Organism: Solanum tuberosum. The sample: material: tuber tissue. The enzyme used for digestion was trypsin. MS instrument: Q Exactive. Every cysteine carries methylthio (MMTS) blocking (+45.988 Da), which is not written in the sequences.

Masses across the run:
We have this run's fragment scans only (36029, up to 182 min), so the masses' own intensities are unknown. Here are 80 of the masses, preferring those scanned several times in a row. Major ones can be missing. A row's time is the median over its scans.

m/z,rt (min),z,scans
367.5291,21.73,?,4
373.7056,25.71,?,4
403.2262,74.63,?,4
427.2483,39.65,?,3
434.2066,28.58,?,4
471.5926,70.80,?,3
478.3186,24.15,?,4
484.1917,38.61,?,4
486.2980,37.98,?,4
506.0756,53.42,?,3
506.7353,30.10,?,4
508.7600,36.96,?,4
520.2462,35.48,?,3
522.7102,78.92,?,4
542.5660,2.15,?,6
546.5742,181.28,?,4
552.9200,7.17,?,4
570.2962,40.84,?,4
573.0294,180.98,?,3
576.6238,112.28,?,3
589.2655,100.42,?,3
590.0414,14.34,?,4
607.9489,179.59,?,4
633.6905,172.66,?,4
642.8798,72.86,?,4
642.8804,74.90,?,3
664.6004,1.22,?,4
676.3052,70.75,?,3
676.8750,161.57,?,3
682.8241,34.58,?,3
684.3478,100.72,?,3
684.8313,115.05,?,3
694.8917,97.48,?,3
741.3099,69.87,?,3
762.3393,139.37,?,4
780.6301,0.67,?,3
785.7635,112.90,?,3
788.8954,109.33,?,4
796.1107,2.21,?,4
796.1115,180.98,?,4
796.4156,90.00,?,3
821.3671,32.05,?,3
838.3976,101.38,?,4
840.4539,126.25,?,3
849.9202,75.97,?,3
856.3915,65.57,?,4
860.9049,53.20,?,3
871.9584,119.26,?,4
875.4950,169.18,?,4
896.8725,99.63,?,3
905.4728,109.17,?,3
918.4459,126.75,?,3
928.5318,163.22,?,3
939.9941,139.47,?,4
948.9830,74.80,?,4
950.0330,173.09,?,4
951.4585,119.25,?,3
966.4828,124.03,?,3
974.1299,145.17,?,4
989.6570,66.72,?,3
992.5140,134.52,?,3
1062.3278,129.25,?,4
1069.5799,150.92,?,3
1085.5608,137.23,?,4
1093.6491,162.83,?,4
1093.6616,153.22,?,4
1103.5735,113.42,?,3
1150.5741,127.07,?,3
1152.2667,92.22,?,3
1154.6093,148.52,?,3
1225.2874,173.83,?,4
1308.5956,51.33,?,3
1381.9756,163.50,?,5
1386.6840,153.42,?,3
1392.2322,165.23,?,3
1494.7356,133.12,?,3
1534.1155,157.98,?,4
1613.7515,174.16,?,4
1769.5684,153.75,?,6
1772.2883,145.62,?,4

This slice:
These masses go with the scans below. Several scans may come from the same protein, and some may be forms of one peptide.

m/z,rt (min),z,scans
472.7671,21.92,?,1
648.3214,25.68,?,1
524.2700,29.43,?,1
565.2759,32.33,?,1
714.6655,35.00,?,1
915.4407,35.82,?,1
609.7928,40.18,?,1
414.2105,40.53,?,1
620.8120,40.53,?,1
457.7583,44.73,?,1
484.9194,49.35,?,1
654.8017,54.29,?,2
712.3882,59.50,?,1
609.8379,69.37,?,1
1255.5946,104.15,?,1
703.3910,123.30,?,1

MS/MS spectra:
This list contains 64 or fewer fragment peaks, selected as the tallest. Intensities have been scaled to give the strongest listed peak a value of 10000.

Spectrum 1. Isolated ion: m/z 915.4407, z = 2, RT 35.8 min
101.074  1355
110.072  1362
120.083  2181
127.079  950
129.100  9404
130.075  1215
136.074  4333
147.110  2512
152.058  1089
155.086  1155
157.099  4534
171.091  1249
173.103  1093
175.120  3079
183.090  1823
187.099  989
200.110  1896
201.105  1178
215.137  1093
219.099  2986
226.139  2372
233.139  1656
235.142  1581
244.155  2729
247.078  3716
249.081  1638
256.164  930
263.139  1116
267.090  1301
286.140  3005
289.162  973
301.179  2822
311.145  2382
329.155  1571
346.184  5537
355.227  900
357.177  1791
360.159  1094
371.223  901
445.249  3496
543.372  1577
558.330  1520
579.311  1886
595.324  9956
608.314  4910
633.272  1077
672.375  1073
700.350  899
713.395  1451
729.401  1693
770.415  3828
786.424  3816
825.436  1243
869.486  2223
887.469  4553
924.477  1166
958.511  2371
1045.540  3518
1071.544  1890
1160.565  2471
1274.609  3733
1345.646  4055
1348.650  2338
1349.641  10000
Interpretation: GVEAQANDSATGGGAVVGGRG [almost certain, 99%]
Fragment matches: a2 (129.100), y4 (346.184), y11 (887.469), b2 (157.099), y16 (1345.646), y10 (786.424), y15 (1274.609), y13 (1045.540), y5 (445.249), b3 (286.140), y14 (1160.565), y12 (958.511), b4 (357.177), y9 (729.401), y4-NH3 (329.155), y8 (672.375), y3 (289.162), int VVG (256.164)

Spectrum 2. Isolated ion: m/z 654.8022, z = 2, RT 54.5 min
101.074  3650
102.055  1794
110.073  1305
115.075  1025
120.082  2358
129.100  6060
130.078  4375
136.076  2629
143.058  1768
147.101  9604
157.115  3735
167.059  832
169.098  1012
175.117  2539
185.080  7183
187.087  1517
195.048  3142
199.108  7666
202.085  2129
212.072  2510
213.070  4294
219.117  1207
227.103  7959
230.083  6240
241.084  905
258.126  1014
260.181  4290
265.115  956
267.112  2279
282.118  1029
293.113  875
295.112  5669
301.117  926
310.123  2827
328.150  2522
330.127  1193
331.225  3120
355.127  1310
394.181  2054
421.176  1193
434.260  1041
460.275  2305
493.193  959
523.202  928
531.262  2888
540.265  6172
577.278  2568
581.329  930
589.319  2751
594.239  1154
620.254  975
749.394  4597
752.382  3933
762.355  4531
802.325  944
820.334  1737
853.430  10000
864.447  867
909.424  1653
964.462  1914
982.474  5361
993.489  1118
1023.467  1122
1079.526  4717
Interpretation: VGENFGQGVMDR [highly likely, 90%]
Fragment matches: a2 (129.100), y7 (762.355), y5 (577.278), y1 (175.117), imm F (120.082), imm E (102.055), y8 (909.424), y9 (1023.467)
Apparently also in the isolation window: DNPETYEEALK (2+), giving y4 (460.275), y5 (589.319), y6 (752.382), y7 (853.430), y8 (982.474), y9 (1079.526)

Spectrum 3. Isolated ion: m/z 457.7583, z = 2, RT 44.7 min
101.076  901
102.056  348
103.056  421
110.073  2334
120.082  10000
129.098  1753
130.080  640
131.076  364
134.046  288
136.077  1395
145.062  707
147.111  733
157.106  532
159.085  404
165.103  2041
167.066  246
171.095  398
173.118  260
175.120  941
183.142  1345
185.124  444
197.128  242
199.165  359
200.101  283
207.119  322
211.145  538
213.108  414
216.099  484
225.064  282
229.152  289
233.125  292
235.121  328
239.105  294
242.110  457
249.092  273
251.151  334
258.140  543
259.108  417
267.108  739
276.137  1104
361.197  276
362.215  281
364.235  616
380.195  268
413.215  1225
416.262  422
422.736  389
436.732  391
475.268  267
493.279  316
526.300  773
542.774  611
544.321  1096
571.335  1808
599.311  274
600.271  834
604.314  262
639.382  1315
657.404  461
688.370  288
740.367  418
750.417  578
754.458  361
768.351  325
Interpretation: FQLLHEK [highly likely, 90%]
Fragment matches: imm F (120.082), imm H (110.073), y5 (639.382), y3 (413.215), b2 (276.137), y4 (526.300), y1 (147.111), int LLH (364.235), y6-NH3 (750.417), y2-H2O (258.140), b2-NH3 (259.108), imm E (102.056), int LLHE (493.279), int LHE (380.195)

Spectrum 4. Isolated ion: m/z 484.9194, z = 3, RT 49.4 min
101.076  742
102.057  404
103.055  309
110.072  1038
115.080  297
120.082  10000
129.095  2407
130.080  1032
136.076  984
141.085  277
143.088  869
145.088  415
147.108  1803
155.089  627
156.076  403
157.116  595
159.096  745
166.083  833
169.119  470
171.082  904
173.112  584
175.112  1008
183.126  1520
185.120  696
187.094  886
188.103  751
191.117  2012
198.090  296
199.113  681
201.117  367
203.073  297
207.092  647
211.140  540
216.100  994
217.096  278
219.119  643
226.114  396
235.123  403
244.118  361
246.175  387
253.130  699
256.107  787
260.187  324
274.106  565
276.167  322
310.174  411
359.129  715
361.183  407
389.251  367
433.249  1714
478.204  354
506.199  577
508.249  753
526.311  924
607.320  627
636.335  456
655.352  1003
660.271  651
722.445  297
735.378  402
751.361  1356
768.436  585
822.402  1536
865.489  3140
Interpretation: NTADSVPLEHITR [almost certain, 99%]
Fragment matches: y7 (865.489), y7++ (433.249), imm H (110.072), y5 (655.352), b2 (216.100), y4 (526.311), a2 (188.103), y6 (768.436), y3 (389.251), y2 (276.167), b2-H2O (198.090)

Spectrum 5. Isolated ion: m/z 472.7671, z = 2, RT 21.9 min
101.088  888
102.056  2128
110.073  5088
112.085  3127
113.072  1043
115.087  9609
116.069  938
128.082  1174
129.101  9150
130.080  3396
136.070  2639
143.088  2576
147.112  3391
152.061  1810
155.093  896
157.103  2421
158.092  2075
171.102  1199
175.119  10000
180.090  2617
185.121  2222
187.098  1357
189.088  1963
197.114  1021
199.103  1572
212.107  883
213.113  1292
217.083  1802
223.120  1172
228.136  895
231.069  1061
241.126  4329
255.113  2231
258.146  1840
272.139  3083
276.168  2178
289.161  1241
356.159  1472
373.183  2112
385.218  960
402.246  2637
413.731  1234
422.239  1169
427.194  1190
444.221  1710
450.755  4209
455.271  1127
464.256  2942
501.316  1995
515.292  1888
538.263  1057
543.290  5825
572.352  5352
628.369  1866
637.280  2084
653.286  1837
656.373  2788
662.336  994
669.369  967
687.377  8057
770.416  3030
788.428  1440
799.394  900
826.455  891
Interpretation: TRDAVINR [almost certain, 99%]
Fragment matches: y1 (175.119), y6 (687.377), b5 (543.290), y5 (572.352), b2-NH3 (241.126), y2-NH3 (272.139), b7 (770.416), p-NH3++ (464.256), b6 (656.373), y3 (402.246), b3 (373.183), y1-NH3 (158.092), y4 (501.316), a5 (515.292), b4 (444.221), b3-NH3 (356.159), y2 (289.161), y7-NH3++ (413.731), b4-NH3 (427.194), y7++ (422.239), y6-H2O (669.369), y3-NH3 (385.218), int IN (228.136), y7-NH3 (826.455)

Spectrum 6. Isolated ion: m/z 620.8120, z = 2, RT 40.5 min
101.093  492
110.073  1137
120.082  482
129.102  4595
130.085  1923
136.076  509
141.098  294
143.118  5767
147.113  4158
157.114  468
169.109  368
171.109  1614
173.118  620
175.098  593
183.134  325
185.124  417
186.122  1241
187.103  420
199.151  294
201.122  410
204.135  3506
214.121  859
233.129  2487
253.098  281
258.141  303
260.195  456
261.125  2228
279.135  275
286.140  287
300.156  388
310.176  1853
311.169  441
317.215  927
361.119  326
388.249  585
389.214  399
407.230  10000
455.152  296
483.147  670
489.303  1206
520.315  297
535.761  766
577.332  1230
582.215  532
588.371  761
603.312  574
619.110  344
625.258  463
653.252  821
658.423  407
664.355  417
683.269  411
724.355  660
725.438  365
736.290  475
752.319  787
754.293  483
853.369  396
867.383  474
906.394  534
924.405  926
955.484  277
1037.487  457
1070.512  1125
Interpretation: GIDDDHVTALGK [almost certain, 99%]
Fragment matches: a2 (143.118), y1-H2O (129.102), y1 (147.113), y2 (204.135), y1-NH3 (130.085), y2-H2O (186.122), y5 (489.303), imm H (110.073), y10 (1070.512), y3 (317.215), b9 (924.405), b6 (653.252), b7 (752.319), y10++ (535.761), y6 (588.371), int DDDH (483.147), b9-H2O (906.394), a6 (625.258), b10 (1037.487), b8 (853.369), y7 (725.438), a3 (258.141), b3 (286.140), y9 (955.484)

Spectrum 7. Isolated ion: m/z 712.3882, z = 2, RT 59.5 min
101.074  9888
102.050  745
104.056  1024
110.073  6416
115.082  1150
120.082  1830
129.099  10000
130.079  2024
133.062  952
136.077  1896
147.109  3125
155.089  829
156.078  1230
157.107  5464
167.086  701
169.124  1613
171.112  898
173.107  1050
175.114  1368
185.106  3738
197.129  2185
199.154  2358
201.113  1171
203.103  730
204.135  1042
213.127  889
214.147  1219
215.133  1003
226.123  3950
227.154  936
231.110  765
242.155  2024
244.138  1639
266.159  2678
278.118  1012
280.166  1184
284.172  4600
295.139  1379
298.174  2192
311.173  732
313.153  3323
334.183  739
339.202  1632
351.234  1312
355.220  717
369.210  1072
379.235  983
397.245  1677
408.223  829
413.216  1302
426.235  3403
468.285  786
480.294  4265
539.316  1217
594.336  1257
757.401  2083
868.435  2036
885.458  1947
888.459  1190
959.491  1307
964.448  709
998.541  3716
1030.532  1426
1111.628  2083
Interpretation: SPQLLQYNPVHK [almost certain, 99%]
Fragment matches: imm H (110.073), y2 (284.172), y4 (480.294), y8 (998.541), b4 (426.235), b3 (313.153), y2-H2O (266.159), y6 (757.401), y9 (1111.628), y7-NH3 (868.435), y7 (885.458), imm Y (136.077), int PQL (339.202), b3-H2O (295.139), y5 (594.336), b5 (539.316), b4-H2O (408.223), int NPV (311.173)

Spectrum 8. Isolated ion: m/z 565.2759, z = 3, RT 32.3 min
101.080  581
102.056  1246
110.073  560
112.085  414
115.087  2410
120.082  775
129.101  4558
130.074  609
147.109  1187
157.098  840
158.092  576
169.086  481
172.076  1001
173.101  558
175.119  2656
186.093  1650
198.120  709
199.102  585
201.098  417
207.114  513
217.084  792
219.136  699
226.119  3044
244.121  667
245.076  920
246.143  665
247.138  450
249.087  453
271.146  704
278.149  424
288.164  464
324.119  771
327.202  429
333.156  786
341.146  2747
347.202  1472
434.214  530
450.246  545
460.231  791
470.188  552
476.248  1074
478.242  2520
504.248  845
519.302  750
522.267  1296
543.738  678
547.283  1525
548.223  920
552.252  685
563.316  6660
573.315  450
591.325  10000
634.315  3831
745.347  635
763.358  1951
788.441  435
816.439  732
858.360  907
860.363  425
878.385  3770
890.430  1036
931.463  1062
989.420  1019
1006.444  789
Interpretation: RYGTLPQDEASETAR [highly likely, 95%]
Fragment matches: b5 (591.325), y6 (634.315), y8 (878.385), int PQ (226.119), int PQD (341.146), y1 (175.119), b4 (478.242), y7 (763.358), y3 (347.202), imm E (102.056), y4 (476.248), b8 (931.463), y9-NH3 (989.420), int DE (245.076), int SE (217.084), b4-H2O (460.231), y9 (1006.444), b7 (816.439), y10++ (552.252), y10-NH3++ (543.738), y7-H2O (745.347), y1-NH3 (158.092), int PQDE (470.188), a4 (450.246), b5-H2O (573.315), a7 (788.441), imm R-NH3 (112.085)

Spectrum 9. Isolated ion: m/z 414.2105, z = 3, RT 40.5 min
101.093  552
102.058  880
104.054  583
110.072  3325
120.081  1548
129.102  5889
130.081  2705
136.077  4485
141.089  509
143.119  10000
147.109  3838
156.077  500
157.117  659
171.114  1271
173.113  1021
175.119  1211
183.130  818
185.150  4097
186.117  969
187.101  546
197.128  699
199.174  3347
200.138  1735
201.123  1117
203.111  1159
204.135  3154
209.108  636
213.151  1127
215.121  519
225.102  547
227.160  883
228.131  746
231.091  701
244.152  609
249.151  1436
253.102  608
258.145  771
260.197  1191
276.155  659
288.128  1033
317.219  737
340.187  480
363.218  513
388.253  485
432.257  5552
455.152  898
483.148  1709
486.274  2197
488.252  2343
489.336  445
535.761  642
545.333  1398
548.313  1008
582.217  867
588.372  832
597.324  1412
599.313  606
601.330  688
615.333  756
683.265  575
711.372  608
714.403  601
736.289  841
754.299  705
The same neutral mass as scan 6, in a different charge state and at about the same time. Recurring here: that scan's y2, y3, y6 and y10++.
Interpretation: GIDDDHVTALGK [almost certain, 99%]
Fragment matches: a2 (143.119), y1-H2O (129.102), imm H (110.072), y2 (204.135), int DDDH (483.148), b2 (171.114), y4-NH3++ (186.117), y6 (588.372), a3 (258.145), y3 (317.219), y10++ (535.761), y7++ (363.218), y4 (388.253)

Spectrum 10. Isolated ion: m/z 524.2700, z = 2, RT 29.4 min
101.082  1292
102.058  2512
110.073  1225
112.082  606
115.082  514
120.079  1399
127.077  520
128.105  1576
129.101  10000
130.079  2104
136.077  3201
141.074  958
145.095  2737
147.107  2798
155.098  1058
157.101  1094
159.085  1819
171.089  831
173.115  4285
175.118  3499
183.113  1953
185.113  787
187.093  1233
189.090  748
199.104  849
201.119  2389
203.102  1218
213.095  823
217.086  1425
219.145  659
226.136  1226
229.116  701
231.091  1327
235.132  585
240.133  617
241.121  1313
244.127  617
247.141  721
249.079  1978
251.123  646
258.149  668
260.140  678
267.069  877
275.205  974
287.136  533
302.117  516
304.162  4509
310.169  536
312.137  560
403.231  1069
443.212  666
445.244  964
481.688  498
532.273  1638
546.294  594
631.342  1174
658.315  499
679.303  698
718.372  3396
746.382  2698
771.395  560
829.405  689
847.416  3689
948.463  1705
Interpretation: VTESVEVER [almost certain, 99%]
Fragment matches: y2 (304.162), y7 (847.416), y1 (175.118), y6 (718.372), b2-H2O (183.113), y8 (948.463), y4 (532.273), y5 (631.342), y3 (403.231), y7-H2O (829.405), y2-NH3 (287.136)

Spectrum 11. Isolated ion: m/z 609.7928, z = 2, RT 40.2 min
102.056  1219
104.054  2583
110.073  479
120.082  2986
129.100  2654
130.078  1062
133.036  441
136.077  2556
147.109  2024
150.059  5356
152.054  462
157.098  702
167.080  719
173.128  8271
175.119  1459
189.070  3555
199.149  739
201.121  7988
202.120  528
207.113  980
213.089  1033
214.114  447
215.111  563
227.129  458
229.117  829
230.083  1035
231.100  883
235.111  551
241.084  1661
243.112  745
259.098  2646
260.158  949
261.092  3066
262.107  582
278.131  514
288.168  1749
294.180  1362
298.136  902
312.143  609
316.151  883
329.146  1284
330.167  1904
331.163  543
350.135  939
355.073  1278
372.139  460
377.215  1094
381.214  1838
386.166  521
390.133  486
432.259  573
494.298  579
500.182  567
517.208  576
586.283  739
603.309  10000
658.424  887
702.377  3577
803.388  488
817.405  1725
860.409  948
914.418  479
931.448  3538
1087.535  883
Interpretation: MGVNDVPETTR [almost certain, 99%]
Fragment matches: y5 (603.309), y6 (702.377), b2 (189.070), y8 (931.448), imm M (104.054), y7 (817.405), y1 (175.119), int VND (329.146), imm E (102.056), y3 (377.215), y10 (1087.535), y5-NH3 (586.283), b5 (517.208), b5-NH3 (500.182), int GVND (386.166), y8-NH3 (914.418)

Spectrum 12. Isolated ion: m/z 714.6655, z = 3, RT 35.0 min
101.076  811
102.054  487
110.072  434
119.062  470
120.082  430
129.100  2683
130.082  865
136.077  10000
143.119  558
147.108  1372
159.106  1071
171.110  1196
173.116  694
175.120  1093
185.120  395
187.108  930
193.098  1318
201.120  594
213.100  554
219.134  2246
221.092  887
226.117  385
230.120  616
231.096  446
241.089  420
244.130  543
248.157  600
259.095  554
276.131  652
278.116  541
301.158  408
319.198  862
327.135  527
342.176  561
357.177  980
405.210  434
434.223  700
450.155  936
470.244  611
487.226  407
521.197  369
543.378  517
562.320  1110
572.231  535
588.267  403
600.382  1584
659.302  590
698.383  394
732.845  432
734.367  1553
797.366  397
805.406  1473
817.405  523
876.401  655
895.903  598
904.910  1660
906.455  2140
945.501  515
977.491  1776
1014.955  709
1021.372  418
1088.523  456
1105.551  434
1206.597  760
Interpretation: LGYGGTEEETQATAGDKDATK [almost certain, 99%]
Fragment matches: imm Y (136.077), y9 (906.455), y10 (977.491), y18++ (904.910), y7 (734.367), y8 (805.406), int GY-CO (193.098), y5 (562.320), int GY (221.092), y3 (319.198), y12 (1206.597), y20++ (1014.955), y4 (434.223), y17++ (876.401), y18-H2O++ (895.903), a2 (143.119), int DK (244.130), int GYG (278.116), imm E (102.054), y11-NH3 (1088.523), int TE (231.096), y11 (1105.551), y14++ (732.845), y15++ (797.366)

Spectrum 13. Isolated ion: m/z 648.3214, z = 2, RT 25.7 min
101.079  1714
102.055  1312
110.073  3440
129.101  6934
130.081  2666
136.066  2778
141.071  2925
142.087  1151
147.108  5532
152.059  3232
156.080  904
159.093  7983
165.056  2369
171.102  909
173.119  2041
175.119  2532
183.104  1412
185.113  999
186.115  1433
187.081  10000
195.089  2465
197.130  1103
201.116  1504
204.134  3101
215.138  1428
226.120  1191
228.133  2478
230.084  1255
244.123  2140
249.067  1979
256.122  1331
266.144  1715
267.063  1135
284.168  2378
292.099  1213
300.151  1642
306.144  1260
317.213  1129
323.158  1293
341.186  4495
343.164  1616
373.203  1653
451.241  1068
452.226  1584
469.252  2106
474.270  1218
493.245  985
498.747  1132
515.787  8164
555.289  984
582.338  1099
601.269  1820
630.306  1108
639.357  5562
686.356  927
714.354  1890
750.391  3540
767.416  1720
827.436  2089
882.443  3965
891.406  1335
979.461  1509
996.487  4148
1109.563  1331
Interpretation: GELNDQGLQGHK [almost certain, 99%]
Fragment matches: y1-H2O (129.101), y6 (639.357), y9 (996.487), y8 (882.443), y7-NH3 (750.391), imm H (110.073), y4 (469.252), y7 (767.416), int LND (343.164), y4-NH3 (452.226), y9-NH3 (979.461), y10 (1109.563), imm E (102.055), y9++ (498.747), y5 (582.338), y4-H2O (451.241), y10++ (555.289)

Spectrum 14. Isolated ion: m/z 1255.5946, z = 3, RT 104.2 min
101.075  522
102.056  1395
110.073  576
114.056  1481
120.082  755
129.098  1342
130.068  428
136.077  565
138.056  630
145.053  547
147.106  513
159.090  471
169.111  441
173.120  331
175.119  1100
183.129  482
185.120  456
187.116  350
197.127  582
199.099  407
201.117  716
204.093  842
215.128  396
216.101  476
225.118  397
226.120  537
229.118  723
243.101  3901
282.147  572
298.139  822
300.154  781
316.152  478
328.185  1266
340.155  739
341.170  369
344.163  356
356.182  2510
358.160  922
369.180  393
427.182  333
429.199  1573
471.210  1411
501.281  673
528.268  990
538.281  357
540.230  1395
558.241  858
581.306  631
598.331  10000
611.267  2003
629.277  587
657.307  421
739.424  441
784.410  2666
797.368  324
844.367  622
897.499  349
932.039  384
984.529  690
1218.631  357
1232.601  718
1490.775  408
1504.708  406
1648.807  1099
Interpretation: (+42.01)-AEIDSAQSQETVSQETQNKPMTTSFSIWPPTQR [almost certain, 99%]
Fragment matches: y5 (598.331), b2 (243.101), y6 (784.410), b3 (356.182), b6-H2O (611.267), b1 (114.056), b4 (471.210), imm E (102.056), b5-H2O (540.230), a3 (328.185), y1 (175.119), y14 (1648.807), int EID (358.160), b5 (558.241), int IDS-H2O (298.139), imm F (120.082), int ID (229.118), y21++ (1232.601), y8 (984.529), y4 (501.281), y5-NH3 (581.306), b8 (844.367), b6 (629.277), int IDS (316.152), imm W (159.090), y26++ (1504.708), y10 (1218.631), y7 (897.499)

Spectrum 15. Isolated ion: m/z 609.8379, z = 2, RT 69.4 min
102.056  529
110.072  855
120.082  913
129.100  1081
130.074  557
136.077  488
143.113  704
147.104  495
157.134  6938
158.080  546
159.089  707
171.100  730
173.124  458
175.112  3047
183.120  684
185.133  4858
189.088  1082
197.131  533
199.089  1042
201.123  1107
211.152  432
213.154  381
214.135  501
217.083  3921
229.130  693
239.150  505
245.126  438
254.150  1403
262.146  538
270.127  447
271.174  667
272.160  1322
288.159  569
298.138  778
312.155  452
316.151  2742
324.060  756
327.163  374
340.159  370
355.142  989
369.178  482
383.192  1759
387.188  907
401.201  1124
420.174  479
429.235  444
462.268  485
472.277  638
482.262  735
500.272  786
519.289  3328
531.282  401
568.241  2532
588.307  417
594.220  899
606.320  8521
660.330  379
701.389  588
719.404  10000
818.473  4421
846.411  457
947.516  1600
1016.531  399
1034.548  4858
Interpretation: ALSEVISGSLSR [almost certain, 99%]
Fragment matches: y7 (719.404), y6 (606.320), a2 (157.134), y10 (1034.548), y8 (818.473), int SE (217.083), y5 (519.289), int SEV (316.151), b4-H2O (383.192), y9 (947.516), b3-H2O (254.150), b3 (272.160), b4 (401.201), int LS (201.123), int SE-CO (189.088), b5 (500.272), int SEV-H2O (298.138), b5-H2O (482.262), a5 (472.277), y7-H2O (701.389), imm E (102.056), y4 (462.268), int LSEV (429.235), y2-NH3 (245.126), y6-H2O (588.307), y10-H2O (1016.531)

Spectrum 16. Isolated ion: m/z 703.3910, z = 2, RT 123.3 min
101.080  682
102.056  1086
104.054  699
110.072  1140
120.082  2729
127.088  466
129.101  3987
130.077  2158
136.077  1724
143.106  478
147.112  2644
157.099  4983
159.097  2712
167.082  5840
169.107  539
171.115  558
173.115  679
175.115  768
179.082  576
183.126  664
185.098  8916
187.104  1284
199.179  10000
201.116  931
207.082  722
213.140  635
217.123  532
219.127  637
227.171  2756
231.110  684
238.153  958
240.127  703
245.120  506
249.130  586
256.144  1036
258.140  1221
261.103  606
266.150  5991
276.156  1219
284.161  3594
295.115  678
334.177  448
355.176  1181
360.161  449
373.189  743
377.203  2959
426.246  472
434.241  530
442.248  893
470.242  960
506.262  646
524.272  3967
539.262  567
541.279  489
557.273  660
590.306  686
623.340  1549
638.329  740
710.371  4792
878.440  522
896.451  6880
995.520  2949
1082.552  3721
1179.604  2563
Interpretation: LLPSVWSVFTEK [almost certain, 99%]
Fragment matches: a2 (199.179), y7 (896.451), int PSV-H2O (266.150), y6 (710.371), y1-H2O (129.101), y4 (524.272), y9 (1082.552), int PSV (284.161), y3 (377.203), y8 (995.520), imm F (120.082), y1 (147.112), y10 (1179.604), y5 (623.340), y2 (276.156), int SVW-H2O (355.176), imm E (102.056), int PSVW (470.242), int SVW (373.189), y11-NH3++ (638.329), y10++ (590.306), int PSVWS (557.273), y4-H2O (506.262), y7-H2O (878.440), int SVF (334.177)

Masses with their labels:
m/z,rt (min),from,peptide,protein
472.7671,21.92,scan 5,TRDAVINR,MFP1 attachment factor 1 (M0ZUR3)
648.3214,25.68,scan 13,GELNDQGLQGHK,Low-temperature-induced 65 kDa protein (A0ABQ7VCW0)
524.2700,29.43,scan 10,VTESVEVER,Low-temperature-induced 65 kDa protein (A0ABQ7VCW0)
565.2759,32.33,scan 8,RYGTLPQDEASETAR,MFP1 attachment factor 1 (M0ZUR3)
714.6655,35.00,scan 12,LGYGGTEEETQATAGDKDATK,Low-temperature-induced 65 kDa protein (A0ABQ7VCW0)
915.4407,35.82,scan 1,GVEAQANDSATGGGAVVGGRG,Low-temperature-induced 65 kDa protein (A0ABQ7VCW0)
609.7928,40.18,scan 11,MGVNDVPETTR,Low-temperature-induced 65 kDa protein (A0ABQ7VCW0)
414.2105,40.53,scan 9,GIDDDHVTALGK,Low-temperature-induced 65 kDa protein (A0ABQ7VCW0)
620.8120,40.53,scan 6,GIDDDHVTALGK,Low-temperature-induced 65 kDa protein (A0ABQ7VCW0)
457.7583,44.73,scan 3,FQLLHEK,glutathione transferase (A0ABQ7WP00)
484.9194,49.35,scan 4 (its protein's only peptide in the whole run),NTADSVPLEHITR,Eukaryotic translation initiation factor 3 subunit K (A0ABQ7UCR7) (rests on one peptide)
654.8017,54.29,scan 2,VGENFGQGVMDR,Low-temperature-induced 65 kDa protein (A0ABQ7VCW0)
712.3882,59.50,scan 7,SPQLLQYNPVHK,glutathione transferase (A0ABQ7WP00)
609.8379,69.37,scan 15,ALSEVISGSLSR,Low-temperature-induced 65 kDa protein (A0ABQ7VCW0)
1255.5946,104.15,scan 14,(+42.01)-AEIDSAQSQETVSQETQNKPMTTSFSIWPPTQR,MFP1 attachment factor 1 (M0ZUR3)
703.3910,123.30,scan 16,LLPSVWSVFTEK,a variant or close relative of glutathione transferase (A0ABQ7WP00)

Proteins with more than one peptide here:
- Scans 1, 2, 6, 9, 10, 11, 12, 13 and 15: 8 peptides of Low-temperature-induced 65 kDa protein (KY290_017985, A0ABQ7VCW0). These scans cover residues 166-177, 320-331, 381-391, 488-508, 584-595, 612-620, 642-653 and 665-685 of its 685 residues.
- Scans 3, 7 and 16: 3 peptides of glutathione transferase (KY290_002054, A0ABQ7WP00) or of its close relatives.
- Scans 5, 8 and 14: 3 peptides of MFP1 attachment factor 1 (LOC102580394, M0ZUR3). These scans cover residues 2-42 and 56-70 of its 152 residues.